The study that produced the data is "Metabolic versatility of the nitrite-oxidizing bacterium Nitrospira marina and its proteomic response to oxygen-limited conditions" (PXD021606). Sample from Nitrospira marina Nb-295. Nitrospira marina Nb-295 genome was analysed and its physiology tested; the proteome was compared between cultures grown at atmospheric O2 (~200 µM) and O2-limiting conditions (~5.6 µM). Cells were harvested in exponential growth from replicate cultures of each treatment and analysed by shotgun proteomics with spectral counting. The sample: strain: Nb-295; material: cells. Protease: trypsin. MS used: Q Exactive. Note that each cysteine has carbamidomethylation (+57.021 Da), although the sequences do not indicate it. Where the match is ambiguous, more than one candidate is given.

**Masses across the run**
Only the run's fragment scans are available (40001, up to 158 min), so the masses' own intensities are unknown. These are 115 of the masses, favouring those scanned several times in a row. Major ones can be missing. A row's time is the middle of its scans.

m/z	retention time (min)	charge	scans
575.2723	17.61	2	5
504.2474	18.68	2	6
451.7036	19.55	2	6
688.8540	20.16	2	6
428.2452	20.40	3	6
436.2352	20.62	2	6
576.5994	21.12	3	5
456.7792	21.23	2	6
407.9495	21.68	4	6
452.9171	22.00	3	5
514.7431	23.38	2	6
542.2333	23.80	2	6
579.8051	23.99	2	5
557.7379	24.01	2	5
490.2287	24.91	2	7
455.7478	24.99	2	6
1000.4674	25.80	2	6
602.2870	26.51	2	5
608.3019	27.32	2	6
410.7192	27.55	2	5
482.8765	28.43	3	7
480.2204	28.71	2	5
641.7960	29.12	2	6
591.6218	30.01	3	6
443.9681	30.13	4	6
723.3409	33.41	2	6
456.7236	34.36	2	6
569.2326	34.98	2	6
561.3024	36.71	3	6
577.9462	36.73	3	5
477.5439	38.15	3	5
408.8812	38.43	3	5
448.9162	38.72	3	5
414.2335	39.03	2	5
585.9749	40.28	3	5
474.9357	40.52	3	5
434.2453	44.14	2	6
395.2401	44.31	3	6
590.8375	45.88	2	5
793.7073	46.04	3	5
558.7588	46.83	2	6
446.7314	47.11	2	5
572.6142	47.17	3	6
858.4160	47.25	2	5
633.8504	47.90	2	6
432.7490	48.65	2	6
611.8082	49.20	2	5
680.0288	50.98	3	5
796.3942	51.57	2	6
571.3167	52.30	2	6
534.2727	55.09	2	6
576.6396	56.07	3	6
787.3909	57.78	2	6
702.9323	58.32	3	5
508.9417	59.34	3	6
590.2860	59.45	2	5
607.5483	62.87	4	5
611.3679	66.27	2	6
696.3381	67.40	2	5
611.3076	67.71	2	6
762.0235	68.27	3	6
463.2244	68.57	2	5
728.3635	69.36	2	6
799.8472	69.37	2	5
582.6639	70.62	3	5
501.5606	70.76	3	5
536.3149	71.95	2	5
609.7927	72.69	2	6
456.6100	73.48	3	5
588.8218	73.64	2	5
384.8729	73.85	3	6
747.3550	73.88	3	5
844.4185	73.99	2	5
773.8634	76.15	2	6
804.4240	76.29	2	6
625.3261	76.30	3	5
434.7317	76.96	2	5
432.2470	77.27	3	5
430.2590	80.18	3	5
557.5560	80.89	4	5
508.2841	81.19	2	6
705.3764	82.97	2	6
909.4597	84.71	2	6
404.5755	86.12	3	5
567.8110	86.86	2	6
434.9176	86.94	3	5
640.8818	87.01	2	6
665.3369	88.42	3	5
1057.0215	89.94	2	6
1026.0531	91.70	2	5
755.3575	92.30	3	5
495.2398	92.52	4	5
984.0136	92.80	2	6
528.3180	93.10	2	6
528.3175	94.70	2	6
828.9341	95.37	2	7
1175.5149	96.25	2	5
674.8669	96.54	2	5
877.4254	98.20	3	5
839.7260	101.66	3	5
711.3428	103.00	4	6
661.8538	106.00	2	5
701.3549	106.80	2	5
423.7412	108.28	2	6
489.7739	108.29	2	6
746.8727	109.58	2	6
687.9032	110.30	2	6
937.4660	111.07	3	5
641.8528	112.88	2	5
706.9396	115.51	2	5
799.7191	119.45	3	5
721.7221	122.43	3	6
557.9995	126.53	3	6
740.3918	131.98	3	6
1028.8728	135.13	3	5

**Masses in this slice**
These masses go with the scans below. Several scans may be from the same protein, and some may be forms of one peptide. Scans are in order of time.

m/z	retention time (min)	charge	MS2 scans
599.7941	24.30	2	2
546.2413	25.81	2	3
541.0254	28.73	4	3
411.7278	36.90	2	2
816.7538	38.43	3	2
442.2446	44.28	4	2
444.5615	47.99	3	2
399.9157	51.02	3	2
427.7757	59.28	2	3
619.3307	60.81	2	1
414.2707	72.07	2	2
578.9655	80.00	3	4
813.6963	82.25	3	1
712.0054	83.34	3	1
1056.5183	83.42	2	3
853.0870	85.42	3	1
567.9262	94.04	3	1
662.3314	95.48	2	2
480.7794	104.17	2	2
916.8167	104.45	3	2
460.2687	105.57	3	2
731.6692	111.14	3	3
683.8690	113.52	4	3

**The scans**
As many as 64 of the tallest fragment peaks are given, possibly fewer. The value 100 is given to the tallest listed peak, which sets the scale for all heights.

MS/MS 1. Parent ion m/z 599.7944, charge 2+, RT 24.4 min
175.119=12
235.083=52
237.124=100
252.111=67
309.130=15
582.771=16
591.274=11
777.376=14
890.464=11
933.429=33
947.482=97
Peak labels: 175.119 is y1, 235.083 is b2-NH3, 252.111 is b2, 309.130 is b3, 591.274 is prec-NH3²⁺, 777.376 is y7, 890.464 is y8, 947.482 is y9
Possible identities:
1) NHGLEEGVSTR: 0.90
Protein: Protein CbbQ (cbbQ, A0A0K2GIM7, Nitrospira moscoviensis)

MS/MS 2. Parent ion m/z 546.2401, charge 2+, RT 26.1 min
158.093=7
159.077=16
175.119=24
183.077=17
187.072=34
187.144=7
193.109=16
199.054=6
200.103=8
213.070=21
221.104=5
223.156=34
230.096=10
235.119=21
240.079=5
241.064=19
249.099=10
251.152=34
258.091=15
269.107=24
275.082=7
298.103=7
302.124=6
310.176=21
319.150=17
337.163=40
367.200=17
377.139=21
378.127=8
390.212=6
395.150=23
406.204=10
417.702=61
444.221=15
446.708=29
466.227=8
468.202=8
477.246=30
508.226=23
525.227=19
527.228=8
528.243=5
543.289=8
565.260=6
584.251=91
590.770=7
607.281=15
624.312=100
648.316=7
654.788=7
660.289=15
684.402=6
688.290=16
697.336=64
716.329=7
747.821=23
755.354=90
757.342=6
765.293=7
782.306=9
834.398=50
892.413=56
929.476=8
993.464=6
Peak labels: 230.096 is a2, 240.079 is b2-H2O, 258.091 is b2, 275.082 is int GCG, 310.176 is y2, 367.200 is y3, 377.139 is b3-H2O, 395.150 is b3, 417.702 is y7²⁺, 466.227 is y8²⁺, 468.202 is int HLGC, 508.226 is b4, 527.228 is y4, 565.260 is b5, 584.251 is y5, 697.336 is y6, 782.306 is b7, 834.398 is y7
Possible identities:
1) CPHLGCGYK: 0.99
Protein: Putative Quinol-cytochrome c reductase, FeS subunit, modulated with PRC-barrel (Modular protein) (NITMOv2_0734, A0A0K2G8A8, Nitrospira moscoviensis)

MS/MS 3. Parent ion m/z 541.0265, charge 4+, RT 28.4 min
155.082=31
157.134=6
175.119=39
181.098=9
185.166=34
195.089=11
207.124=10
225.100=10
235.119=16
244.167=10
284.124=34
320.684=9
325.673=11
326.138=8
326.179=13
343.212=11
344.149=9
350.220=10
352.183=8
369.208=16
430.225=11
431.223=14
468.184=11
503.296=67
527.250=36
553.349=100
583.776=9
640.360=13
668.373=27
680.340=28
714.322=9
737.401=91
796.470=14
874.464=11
Peak labels: 175.119 is y1, 185.166 is a2, 195.089 is int HG, 207.124 is int HP-CO, 225.100 is int HS, 235.119 is int HP, 320.684 is y6²⁺, 350.220 is b3, 369.208 is y7²⁺, 503.296 is y5, 640.360 is y6, 680.340 is b7, 737.401 is y7, 874.464 is y8
Possible identities:
1) LVHGGSEVFHSHHPHGGTIR: 0.90
Protein: Plastocyanin-like domain-containing protein (NITMOv2_3660, A0A0K2GHG0, Nitrospira moscoviensis)

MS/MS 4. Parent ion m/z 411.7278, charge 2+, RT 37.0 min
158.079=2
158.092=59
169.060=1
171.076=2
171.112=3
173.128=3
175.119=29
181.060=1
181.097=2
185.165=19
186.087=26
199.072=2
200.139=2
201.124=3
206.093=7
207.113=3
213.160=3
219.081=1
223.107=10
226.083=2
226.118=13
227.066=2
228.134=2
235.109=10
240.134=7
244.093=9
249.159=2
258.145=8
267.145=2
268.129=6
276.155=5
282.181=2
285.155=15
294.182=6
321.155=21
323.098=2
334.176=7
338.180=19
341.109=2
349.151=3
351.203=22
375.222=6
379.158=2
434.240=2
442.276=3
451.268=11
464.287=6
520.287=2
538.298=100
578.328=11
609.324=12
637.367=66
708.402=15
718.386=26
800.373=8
Peak labels: 158.092 is a2, 169.060 is b2-NH3, 171.112 is int AV, 173.128 is int SL-CO, 175.119 is y1, 186.087 is b2, 201.124 is int SL, 240.134 is int AVS-H2O, 258.145 is int AVS, 267.145 is b3-H2O, 268.129 is b3-NH3, 285.155 is b3, 321.155 is y2-NH3, 338.180 is y2, 434.240 is y3-NH3, 451.268 is y3, 520.287 is y4-H2O, 538.298 is y4, 637.367 is y5, 708.402 is y6
Possible identities:
1) NAVSLYR: 0.99
Protein: DNA gyrase subunit A (gyrA, A0A0K2G694, Nitrospira moscoviensis)

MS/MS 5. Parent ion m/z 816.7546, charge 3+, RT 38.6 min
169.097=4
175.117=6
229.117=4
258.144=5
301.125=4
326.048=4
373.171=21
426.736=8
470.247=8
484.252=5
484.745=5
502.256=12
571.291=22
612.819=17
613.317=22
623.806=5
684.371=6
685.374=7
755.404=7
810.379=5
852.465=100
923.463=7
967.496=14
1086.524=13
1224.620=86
Peak labels: no assignments
Possible identities: no confident match

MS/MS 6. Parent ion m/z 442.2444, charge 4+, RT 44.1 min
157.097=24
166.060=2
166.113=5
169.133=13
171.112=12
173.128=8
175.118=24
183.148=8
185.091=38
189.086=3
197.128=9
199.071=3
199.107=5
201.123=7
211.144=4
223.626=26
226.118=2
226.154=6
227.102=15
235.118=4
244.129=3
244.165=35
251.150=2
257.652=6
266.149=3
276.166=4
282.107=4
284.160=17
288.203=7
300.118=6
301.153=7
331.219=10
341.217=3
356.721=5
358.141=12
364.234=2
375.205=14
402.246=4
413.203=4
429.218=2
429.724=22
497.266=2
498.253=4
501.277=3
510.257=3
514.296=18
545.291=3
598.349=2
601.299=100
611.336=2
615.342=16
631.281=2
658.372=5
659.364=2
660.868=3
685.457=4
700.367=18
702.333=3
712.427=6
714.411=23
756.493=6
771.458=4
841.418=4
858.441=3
Peak labels: 166.113 is y2²⁺, 175.118 is y1, 223.626 is y3²⁺, 226.118 is b2-H2O, 227.102 is b2-NH3, 244.129 is b2, 331.219 is y2, 364.234 is int IIH, 413.203 is int PLSD, 429.218 is y3-NH3, 429.724 is y7²⁺, 498.253 is y8²⁺, 545.291 is b5, 611.336 is y10²⁺, 631.281 is y5-NH3, 658.372 is b6, 771.458 is b7, 841.418 is y7-NH3, 858.441 is y7
Possible identities:
1) KDTTVIIHPLSDDRR: 0.99
Protein: Protein CbbQ (cbbQ, A0A0K2GIM7, Nitrospira moscoviensis)

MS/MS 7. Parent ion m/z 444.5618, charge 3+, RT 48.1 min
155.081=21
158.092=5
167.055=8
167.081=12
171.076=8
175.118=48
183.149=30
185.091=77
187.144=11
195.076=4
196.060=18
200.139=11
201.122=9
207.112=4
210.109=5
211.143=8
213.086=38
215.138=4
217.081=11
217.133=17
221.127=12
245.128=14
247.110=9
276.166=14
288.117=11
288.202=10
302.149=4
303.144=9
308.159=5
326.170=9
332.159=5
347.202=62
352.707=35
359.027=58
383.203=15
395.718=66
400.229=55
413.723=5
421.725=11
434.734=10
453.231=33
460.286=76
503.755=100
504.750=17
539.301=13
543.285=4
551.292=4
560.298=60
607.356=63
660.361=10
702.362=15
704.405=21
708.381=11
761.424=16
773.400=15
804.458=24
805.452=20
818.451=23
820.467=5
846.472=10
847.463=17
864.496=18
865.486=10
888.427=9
Peak labels: no assignments
Possible identities: unknown

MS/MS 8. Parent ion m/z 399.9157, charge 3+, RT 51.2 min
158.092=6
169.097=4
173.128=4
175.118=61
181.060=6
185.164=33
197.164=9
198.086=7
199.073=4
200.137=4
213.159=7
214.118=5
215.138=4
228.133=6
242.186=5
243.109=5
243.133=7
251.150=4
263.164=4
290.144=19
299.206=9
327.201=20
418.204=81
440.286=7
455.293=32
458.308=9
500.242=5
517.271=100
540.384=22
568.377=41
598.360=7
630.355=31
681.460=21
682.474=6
Peak labels: 158.092 is y1-NH3, 175.118 is y1, 185.164 is int LV-CO, 200.137 is int VQ-CO, 213.159 is int LV, 214.118 is int VGG, 228.133 is int VQ, 242.186 is b2, 290.144 is y2, 327.201 is int LVGG, 418.204 is y3, 455.293 is b5, 500.242 is y4-NH3, 517.271 is y4, 540.384 is a6, 568.377 is b6, 630.355 is y5, 681.460 is b7
Possible identities:
1) KLVGGLIVQDR: 0.99
Protein: Bifunctional purine biosynthesis protein PurH (purH, A0ABM8RSK6, Nitrospira defluvii)

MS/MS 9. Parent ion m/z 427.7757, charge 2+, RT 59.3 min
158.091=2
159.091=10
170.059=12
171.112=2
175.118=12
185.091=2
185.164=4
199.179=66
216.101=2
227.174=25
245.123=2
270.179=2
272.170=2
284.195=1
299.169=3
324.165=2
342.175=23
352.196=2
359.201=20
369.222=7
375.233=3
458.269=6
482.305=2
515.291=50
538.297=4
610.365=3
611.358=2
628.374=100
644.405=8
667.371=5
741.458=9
Peak labels: 158.091 is y1-NH3, 171.112 is int IG, 175.118 is y1, 185.091 is int PS, 199.179 is a2, 227.174 is b2, 245.123 is y2-NH3, 270.179 is int IGV, 284.195 is int IIG, 342.175 is y3-NH3, 359.201 is y3, 458.269 is y4, 515.291 is y5, 610.365 is y6-H2O, 628.374 is y6, 741.458 is y7
Possible identities:
1) IIIGVPSR: 0.99
Protein: Cell shape-determining protein MreB (mreB, A0A0K2G8L5, Nitrospira moscoviensis)

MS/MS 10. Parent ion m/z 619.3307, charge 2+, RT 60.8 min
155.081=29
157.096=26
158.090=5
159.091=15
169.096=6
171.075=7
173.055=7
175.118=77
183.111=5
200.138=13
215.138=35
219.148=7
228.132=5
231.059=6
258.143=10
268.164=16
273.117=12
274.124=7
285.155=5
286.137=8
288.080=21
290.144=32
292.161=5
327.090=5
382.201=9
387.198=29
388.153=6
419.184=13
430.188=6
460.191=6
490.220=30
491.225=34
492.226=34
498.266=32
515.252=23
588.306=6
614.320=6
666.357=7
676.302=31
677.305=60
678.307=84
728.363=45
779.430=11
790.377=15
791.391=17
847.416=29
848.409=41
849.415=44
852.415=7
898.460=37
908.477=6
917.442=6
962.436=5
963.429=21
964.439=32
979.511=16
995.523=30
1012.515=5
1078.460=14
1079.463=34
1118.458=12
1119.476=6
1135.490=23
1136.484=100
Peak labels: 158.090 is y1-NH3, 175.118 is y1, 258.143 is b3, 273.117 is y2-NH3, 290.144 is y2, 666.357 is y5, 779.430 is y6, 908.477 is y7, 979.511 is y8
Possible identities:
1) SAVAELTFKDR as its M+1 isotope: 0.75
2) something else: 0.25
Protein: Putative 3-hydroxyisobutyrate dehydrogenase (NIDE1138, D8PCD8, Nitrospira defluvii), if the peptide is right

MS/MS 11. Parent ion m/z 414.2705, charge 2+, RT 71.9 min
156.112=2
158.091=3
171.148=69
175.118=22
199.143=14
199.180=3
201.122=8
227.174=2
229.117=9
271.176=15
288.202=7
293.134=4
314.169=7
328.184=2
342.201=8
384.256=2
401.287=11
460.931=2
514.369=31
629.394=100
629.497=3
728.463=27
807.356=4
Peak labels: 158.091 is y1-NH3, 171.148 is a2, 175.118 is y1, 199.143 is b2, 199.180 is int LI-CO, 201.122 is int DL-CO, 227.174 is int LI, 229.117 is int DL, 271.176 is y2-NH3, 288.202 is y2, 314.169 is b3, 328.184 is int VDL, 342.201 is int DLI, 384.256 is y3-NH3, 401.287 is y3, 514.369 is y4, 629.394 is y5, 728.463 is y6
Possible identities:
1) VVDLILR: 0.99
Protein: Thiamine thiazole synthase (thi4, A0A0K2G8T3, Nitrospira moscoviensis)

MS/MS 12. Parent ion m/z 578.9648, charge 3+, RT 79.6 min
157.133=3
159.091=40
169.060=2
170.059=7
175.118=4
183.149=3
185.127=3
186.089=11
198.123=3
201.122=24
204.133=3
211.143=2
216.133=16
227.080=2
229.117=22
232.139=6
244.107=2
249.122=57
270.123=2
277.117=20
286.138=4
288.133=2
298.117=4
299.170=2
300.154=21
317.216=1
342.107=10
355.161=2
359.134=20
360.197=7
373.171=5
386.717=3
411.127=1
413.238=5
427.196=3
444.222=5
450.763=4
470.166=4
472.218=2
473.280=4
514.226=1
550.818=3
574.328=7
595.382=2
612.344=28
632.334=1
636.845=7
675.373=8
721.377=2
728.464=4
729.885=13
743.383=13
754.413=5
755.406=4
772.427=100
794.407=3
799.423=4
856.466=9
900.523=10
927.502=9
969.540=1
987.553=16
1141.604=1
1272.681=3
Peak labels: 159.091 is imm W, 175.118 is y1, 198.123 is int SK-H2O, 201.122 is int LS, 216.133 is int SK, 229.117 is int DL, 232.139 is y2, 244.107 is int WG, 249.122 is a2, 277.117 is b2, 286.138 is int GDL, 299.170 is int LQG, 300.154 is int PTT, 359.134 is int WGD, 360.197 is y3, 373.171 is int GDLS, 386.717 is y7²⁺, 413.238 is int PTTL, 450.763 is y8²⁺, 472.218 is int WGDL, 473.280 is y4, 550.818 is y10²⁺, 574.328 is y5, 636.845 is y12²⁺, 675.373 is y6, 721.377 is y13-NH3²⁺, 729.885 is y13²⁺, 754.413 is y7-H2O, 755.406 is y7-NH3, 772.427 is y7, 794.407 is y14²⁺, 900.523 is y8, 969.540 is y9-H2O, 987.553 is y9, 1272.681 is y12
Possible identities:
1) FEWGDLSKPTTLQGR: 0.99
Protein: Uncharacterized protein (NSPZN2_11494, A0ABN7KWG7, Nitrospira defluvii)

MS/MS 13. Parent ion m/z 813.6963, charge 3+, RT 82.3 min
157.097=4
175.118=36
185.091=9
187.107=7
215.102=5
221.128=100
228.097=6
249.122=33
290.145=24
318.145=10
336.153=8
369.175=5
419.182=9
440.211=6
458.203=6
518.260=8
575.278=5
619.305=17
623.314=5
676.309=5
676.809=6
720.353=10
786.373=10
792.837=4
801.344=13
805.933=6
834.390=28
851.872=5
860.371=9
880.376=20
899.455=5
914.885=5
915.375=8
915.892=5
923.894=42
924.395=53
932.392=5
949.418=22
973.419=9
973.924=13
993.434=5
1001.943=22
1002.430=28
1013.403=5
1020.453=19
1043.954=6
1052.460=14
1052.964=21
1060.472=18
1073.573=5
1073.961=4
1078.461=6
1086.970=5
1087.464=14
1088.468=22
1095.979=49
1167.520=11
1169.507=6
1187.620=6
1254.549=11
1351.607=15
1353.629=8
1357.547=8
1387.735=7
Peak labels: 157.097 is int GV, 175.118 is y1, 185.091 is int PS, 187.107 is int VD-CO, 215.102 is int VD, 221.128 is a2, 249.122 is b2, 318.145 is b3-H2O, 336.153 is b3, 419.182 is y3, 518.260 is y4, 575.278 is b6-H2O, 619.305 is y5, 720.353 is y6, 914.885 is y17-H2O²⁺, 915.375 is y17-NH3²⁺, 923.894 is y17²⁺, 924.395 is y17²⁺ 13C, 973.419 is y18²⁺, 973.924 is y18²⁺ 13C, 993.434 is y19-NH3²⁺, 1001.943 is y19²⁺, 1043.954 is y20-NH3²⁺, 1052.460 is y20²⁺, 1052.964 is y20²⁺ 13C, 1086.970 is y21-H2O²⁺, 1087.464 is y21-NH3²⁺, 1095.979 is y21²⁺, 1169.507 is y22²⁺
Possible identities:
1) TFSTGVNGTPMPSFADSTTVDER with a sodium ion in place of a proton (+21.982 Da) (unlocalised): 0.90
Protein: Putative Nitrite oxidoreductase, cytochrome c containing membrane subunit (NITMOv2_3640, A0A0K2GHE3, Nitrospira moscoviensis)

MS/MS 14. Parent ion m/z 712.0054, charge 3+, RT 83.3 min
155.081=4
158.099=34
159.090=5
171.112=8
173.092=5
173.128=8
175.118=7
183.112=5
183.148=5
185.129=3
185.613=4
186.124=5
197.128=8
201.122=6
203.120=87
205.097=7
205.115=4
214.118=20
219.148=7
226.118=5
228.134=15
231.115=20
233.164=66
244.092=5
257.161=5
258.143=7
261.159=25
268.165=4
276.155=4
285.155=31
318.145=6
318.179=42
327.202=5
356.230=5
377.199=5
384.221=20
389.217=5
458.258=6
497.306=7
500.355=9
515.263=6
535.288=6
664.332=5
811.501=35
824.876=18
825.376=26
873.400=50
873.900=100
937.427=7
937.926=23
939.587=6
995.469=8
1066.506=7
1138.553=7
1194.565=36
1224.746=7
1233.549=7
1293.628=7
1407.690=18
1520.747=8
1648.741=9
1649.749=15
Peak labels: 226.118 is int GAP, 233.164 is a2, 244.092 is int EGG, 258.143 is y2-H2O, 261.159 is b2, 276.155 is y2, 318.145 is int PGY, 318.179 is b3, 377.199 is y3, 389.217 is b4, 824.876 is y15²⁺, 825.376 is y15²⁺ 13C, 873.400 is y16²⁺, 873.900 is y16²⁺ 13C, 937.427 is y18²⁺, 1648.741 is y15, 1649.749 is y15 13C
Possible identities:
1) LFGAPPGYVGYEEGGQLTEK with a sodium ion in place of a proton (+21.982 Da) (unlocalised): 0.40
2) something else: 0.60
Protein: Negative regulator of genetic competence ClpC/MecB (clpC, A0A0K2GD33, Nitrospira moscoviensis), if the peptide is right

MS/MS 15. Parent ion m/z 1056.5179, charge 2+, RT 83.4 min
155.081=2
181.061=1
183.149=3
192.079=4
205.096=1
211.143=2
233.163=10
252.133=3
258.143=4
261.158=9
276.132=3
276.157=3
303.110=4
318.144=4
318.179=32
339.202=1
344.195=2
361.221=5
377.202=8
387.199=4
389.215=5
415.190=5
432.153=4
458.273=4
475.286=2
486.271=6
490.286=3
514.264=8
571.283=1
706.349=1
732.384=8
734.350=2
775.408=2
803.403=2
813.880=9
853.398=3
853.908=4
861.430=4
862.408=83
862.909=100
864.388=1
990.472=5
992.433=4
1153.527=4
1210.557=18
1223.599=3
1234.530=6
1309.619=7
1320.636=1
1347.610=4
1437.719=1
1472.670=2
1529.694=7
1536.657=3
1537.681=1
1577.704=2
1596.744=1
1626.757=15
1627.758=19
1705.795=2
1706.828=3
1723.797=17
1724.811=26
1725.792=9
Peak labels: 155.081 is int PG, 205.096 is int FG, 233.163 is a2, 252.133 is int PPG, 258.143 is y2-H2O, 261.158 is b2, 276.132 is int FGA, 276.157 is y2, 318.144 is int PGY, 318.179 is b3, 361.221 is a4, 377.202 is y3, 389.215 is b4, 458.273 is a5, 486.271 is b5, 490.286 is y4, 514.264 is int PPGYV, 571.283 is int PPGYVG, 732.384 is y7, 775.408 is a8, 803.403 is b8, 813.880 is y15²⁺, 853.398 is y16-H2O²⁺, 853.908 is y16-NH3²⁺, 861.430 is y8, 862.408 is y16²⁺, 862.909 is y16²⁺ 13C, 990.472 is y9, 1153.527 is y10, 1210.557 is y11, 1309.619 is y12, 1472.670 is y13, 1529.694 is y14, 1626.757 is y15, 1627.758 is y15 13C, 1705.795 is y16-H2O, 1723.797 is y16, 1724.811 is y16 13C
Possible identities:
1) LFGAPPGYVGYEEGGQLTEK: 0.99
Protein: Negative regulator of genetic competence ClpC/MecB (clpC, A0A0K2GD33, Nitrospira moscoviensis)

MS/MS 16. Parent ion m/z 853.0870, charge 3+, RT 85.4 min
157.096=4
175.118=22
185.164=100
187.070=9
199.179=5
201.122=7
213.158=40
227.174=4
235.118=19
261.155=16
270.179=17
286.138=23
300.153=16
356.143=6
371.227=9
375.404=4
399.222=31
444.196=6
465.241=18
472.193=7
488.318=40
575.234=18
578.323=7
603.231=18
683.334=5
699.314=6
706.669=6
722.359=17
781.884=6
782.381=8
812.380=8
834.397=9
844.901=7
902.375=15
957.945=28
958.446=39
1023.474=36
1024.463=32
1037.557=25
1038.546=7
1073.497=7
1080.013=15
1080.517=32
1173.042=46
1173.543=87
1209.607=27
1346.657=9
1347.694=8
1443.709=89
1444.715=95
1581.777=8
Peak labels: 157.096 is int VG, 175.118 is y1, 185.164 is a2, 187.070 is int GE, 213.158 is b2, 235.118 is int HP, 270.179 is b3, 286.138 is int VGE, 300.153 is int GEI, 371.227 is a4, 399.222 is b4, 472.193 is int GNYH, 488.318 is y4, 722.359 is y13²⁺, 781.884 is y14-H2O²⁺, 782.381 is y14-NH3²⁺, 957.945 is y17²⁺, 958.446 is y17²⁺ 13C, 1023.474 is y18²⁺, 1037.557 is y9, 1080.013 is y19²⁺, 1080.517 is y19²⁺ 13C, 1173.042 is y21²⁺, 1173.543 is y21²⁺ 13C, 1209.607 is y11, 1346.657 is y12, 1443.709 is y13, 1444.715 is y13 13C
Possible identities:
1) IVGEIMGNYHPHGDSAIYDTLVR: 0.99
Protein: DNA gyrase subunit A (gyrA, A0A0K2G694, Nitrospira moscoviensis)

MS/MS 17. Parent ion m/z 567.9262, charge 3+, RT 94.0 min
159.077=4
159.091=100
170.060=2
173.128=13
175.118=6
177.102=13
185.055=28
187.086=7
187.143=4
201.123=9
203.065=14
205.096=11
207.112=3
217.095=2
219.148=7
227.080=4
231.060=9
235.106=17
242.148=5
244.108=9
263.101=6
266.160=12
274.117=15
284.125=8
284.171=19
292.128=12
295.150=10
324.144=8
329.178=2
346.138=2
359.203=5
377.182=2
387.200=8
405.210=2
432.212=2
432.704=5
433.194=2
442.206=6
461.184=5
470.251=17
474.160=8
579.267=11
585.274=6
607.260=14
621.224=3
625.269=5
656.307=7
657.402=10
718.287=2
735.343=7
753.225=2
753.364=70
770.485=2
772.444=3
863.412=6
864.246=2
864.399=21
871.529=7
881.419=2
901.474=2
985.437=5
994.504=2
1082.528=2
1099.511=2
Peak labels: 159.091 is imm W, 173.128 is int SI-CO, 177.102 is int GF-CO, 201.123 is int SI, 203.065 is a2, 205.096 is int GF, 207.112 is int FS-CO, 217.095 is int FS-H2O, 231.060 is b2, 235.106 is int FS, 242.148 is int IQ, 244.108 is int WG, 266.160 is y2-H2O, 274.117 is int GFS-H2O, 284.171 is y2, 292.128 is int GFS, 324.144 is int WH, 329.178 is int SIQ, 377.182 is y6²⁺, 405.210 is int GFSI, 432.212 is y7-H2O²⁺, 432.704 is y7-NH3²⁺, 470.251 is y3, 474.160 is b4, 585.274 is y4, 607.260 is int PADWH, 621.224 is b5, 656.307 is y5, 735.343 is y6-H2O, 753.364 is y6, 863.412 is y7-H2O, 864.399 is y7-NH3, 881.419 is y7, 994.504 is y8
Possible identities:
1) DDWGFSIQPADWHK: 0.99
Protein: Putative Nitrite oxidoreductase, cytochrome c containing membrane subunit (NITMOv2_3640, A0A0K2GHE3, Nitrospira moscoviensis)

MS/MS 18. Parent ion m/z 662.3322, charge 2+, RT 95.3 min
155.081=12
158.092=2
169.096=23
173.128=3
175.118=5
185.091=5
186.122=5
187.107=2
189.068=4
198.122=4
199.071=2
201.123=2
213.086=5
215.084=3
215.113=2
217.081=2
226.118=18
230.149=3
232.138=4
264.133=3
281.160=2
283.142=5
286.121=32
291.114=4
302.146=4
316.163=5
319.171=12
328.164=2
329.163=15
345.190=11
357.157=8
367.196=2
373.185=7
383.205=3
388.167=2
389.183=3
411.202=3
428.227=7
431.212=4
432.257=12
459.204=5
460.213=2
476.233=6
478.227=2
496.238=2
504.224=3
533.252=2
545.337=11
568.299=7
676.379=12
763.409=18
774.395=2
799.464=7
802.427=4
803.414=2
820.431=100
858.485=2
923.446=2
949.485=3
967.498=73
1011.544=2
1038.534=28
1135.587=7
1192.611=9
Peak labels: 155.081 is int GP, 158.092 is y1-NH3, 169.096 is int PA, 173.128 is int LS-CO, 175.118 is y1, 189.068 is b2, 201.123 is int LS, 215.113 is y2-NH3, 226.118 is int GPA, 232.138 is y2, 286.121 is b3, 302.146 is y3-NH3, 316.163 is int PAF, 319.171 is y3, 329.163 is a4, 357.157 is b4, 373.185 is int GPAF, 389.183 is int GSML, 432.257 is y4, 476.233 is a5, 504.224 is b5, 545.337 is y5, 568.299 is y11²⁺, 676.379 is y6, 763.409 is y7, 802.427 is y8-H2O, 820.431 is y8, 949.485 is y9-H2O, 967.498 is y9, 1038.534 is y10, 1135.587 is y11, 1192.611 is y12
Possible identities:
1) MGPAFGSMLLSGR: 0.99
Protein: Thiamine thiazole synthase (thi4, A0A0K2G8T3, Nitrospira moscoviensis)

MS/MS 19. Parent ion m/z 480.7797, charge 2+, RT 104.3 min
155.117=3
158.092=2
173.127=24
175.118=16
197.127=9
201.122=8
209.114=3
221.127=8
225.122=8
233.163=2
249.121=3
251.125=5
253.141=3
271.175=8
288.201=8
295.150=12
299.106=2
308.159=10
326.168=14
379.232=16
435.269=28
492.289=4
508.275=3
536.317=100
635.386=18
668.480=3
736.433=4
Peak labels: 158.092 is y1-NH3, 173.127 is int TV-CO, 175.118 is y1, 197.127 is a2, 201.122 is int TV, 221.127 is int TF-CO, 225.122 is b2, 249.121 is int TF, 271.175 is y2-NH3, 288.201 is y2, 308.159 is b3-H2O, 326.168 is b3, 435.269 is y3, 508.275 is b5-H2O, 536.317 is y4, 635.386 is y5, 736.433 is y6
Possible identities:
1) (-17.03)-QLTVTFLR: 0.99
Protein: Negative regulator of genetic competence ClpC/MecB (clpC, A0A0K2GD33, Nitrospira moscoviensis)

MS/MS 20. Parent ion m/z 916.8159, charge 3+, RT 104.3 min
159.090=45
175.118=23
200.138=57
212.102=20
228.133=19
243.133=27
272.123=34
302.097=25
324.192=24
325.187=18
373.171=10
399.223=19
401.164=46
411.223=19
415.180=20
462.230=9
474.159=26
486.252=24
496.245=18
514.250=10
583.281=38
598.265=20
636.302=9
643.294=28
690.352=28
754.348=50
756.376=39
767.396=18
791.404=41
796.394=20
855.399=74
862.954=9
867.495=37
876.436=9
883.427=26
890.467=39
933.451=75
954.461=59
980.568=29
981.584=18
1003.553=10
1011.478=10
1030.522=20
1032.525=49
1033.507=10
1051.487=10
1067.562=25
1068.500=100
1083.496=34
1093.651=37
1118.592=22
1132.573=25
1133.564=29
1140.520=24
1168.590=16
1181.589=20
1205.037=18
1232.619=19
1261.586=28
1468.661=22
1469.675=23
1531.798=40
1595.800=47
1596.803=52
Peak labels: 175.118 is y1, 272.123 is b3, 302.097 is int GDE, 373.171 is a4, 399.223 is int EIVG, 401.164 is b4, 415.180 is int GDEI, 486.252 is a5, 496.245 is b5-H2O, 514.250 is b5, 598.265 is y4, 643.294 is b6, 690.352 is y6-CH4SO, 754.348 is y6, 756.376 is b7, 791.404 is y7-CH4SO, 855.399 is y7, 890.467 is y8-CH4SO, 954.461 is y8, 1067.562 is b21-NH3²⁺
Possible identities:
1) VGDEIEIVGLRPTQSTVVTGVEM(+15.99)FR: 0.90
Protein: Elongation factor Tu (tufB, A0A0K2G9S8, Nitrospira moscoviensis)

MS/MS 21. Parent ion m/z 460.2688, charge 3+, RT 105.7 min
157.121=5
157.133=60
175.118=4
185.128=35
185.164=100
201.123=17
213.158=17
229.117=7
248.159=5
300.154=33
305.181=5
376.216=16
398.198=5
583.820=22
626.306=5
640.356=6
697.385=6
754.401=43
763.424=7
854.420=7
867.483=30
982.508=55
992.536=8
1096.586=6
Peak labels: no assignments
Possible identities: no confident match

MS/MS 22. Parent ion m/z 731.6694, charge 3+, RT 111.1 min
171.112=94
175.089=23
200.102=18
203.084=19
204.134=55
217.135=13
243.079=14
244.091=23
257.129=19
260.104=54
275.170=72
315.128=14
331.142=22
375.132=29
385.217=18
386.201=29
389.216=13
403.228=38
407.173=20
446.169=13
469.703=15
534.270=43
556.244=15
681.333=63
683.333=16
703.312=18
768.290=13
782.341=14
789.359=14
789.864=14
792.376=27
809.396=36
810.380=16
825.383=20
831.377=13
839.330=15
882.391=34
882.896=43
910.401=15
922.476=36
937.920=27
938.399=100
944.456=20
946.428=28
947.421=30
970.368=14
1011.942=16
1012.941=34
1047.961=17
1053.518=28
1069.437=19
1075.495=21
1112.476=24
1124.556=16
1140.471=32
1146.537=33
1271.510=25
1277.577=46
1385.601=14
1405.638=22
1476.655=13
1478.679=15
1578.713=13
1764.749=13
Peak labels: no assignments
Possible identities: no confident match

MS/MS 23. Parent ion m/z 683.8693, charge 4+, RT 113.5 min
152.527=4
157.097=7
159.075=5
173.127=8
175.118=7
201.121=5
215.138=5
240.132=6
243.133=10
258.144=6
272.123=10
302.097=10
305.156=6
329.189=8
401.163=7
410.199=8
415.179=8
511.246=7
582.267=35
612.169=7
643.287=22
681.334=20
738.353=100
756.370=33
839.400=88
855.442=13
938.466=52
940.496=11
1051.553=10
Against scan 20, this peptide measures about 15.98 Da lighter. Recurring here: scan 20's b3, b4, b6, b7 and y1. Shifted by that mass: that scan's y6 to 738.353, y8 to 938.466.
Peak labels: 157.097 is b2, 159.075 is int TG, 173.127 is int TV-CO, 175.118 is y1, 201.121 is int TV, 215.138 is int EI-CO, 240.132 is int VTG-H2O, 243.133 is int EI, 258.144 is int VTG, 272.123 is b3, 302.097 is int GDE, 305.156 is y2-NH3, 401.163 is b4, 415.179 is int GDEI, 582.267 is y4, 643.287 is b6, 681.334 is y5, 738.353 is y6, 756.370 is b7, 839.400 is y7, 855.442 is b8, 938.466 is y8
Possible identities:
1) VGDEIEIVGLRPTQSTVVTGVEMFR: 0.90
Protein: Elongation factor Tu (tufB, A0A0K2G9S8, Nitrospira moscoviensis)

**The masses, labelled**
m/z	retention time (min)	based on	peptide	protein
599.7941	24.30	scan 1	NHGLEEGVSTR	cbbQ
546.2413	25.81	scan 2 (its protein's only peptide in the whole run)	CPHLGCGYK	Putative Quinol-cytochrome c reductase, FeS subunit, modulated with PRC-barrel (Modular protein) (A0A0K2G8A8) (rests on one peptide)
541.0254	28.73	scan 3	LVHGGSEVFHSHHPHGGTIR	Plastocyanin-like domain-containing protein (A0A0K2GHG0)
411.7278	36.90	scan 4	NAVSLYR	gyrA
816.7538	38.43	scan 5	not assigned	-
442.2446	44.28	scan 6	KDTTVIIHPLSDDRR	cbbQ
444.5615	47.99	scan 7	not assigned	-
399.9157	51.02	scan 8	KLVGGLIVQDR	purH
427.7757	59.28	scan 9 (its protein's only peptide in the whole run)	IIIGVPSR	mreB (rests on one peptide)
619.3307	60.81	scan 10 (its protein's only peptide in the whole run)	SAVAELTFKDR as its M+1 isotope (uncertain)	Putative 3-hydroxyisobutyrate dehydrogenase (D8PCD8), if the peptide is right (rests on one peptide)
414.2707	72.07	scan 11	VVDLILR	thi4
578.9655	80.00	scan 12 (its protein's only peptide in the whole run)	FEWGDLSKPTTLQGR	Uncharacterized protein (A0ABN7KWG7) (rests on one peptide)
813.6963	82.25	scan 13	TFSTGVNGTPMPSFADSTTVDER with a sodium ion in place of a proton (+21.982 Da) (unlocalised)	Putative Nitrite oxidoreductase, cytochrome c containing membrane subunit (A0A0K2GHE3)
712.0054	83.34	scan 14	LFGAPPGYVGYEEGGQLTEK with a sodium ion in place of a proton (+21.982 Da); the site is not settled (only a guess)	clpC, if the peptide is right
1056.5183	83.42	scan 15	LFGAPPGYVGYEEGGQLTEK	clpC
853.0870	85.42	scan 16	IVGEIMGNYHPHGDSAIYDTLVR	gyrA
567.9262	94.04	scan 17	DDWGFSIQPADWHK	Putative Nitrite oxidoreductase, cytochrome c containing membrane subunit (A0A0K2GHE3)
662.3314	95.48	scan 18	MGPAFGSMLLSGR	thi4
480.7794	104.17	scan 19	(-17.03)-QLTVTFLR	clpC
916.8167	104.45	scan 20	VGDEIEIVGLRPTQSTVVTGVEM(+15.99)FR	tufB
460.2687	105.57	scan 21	not assigned	-
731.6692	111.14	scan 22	not assigned	-
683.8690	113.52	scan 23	VGDEIEIVGLRPTQSTVVTGVEMFR	tufB

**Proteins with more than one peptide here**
- Scans 1 and 6: 2 peptides of Protein CbbQ (cbbQ, A0A0K2GIM7, Nitrospira moscoviensis). These scans cover residues 118-132 and 217-227 of its 272 residues.
- Scans 4 and 16: 2 peptides of DNA gyrase subunit A (gyrA, A0A0K2G694, Nitrospira moscoviensis). These scans cover residues 68-90 and 518-524 of its 824 residues.
- Scans 11 and 18: 2 peptides of Thiamine thiazole synthase (thi4, A0A0K2G8T3, Nitrospira moscoviensis). These scans cover residues 135-141 and 241-253 of its 266 residues.
- Scans 13 and 17: 2 peptides of Putative Nitrite oxidoreductase, cytochrome c containing membrane subunit (NITMOv2_3640, A0A0K2GHE3, Nitrospira moscoviensis). These scans cover residues 219-232 and 252-274 of its 591 residues.
- Scans 15 and 19: 2 peptides of Negative regulator of genetic competence ClpC/MecB (clpC, A0A0K2GD33, Nitrospira moscoviensis). These scans cover residues 137-144 and 583-602 of its 808 residues. Scan 14 may belong here too.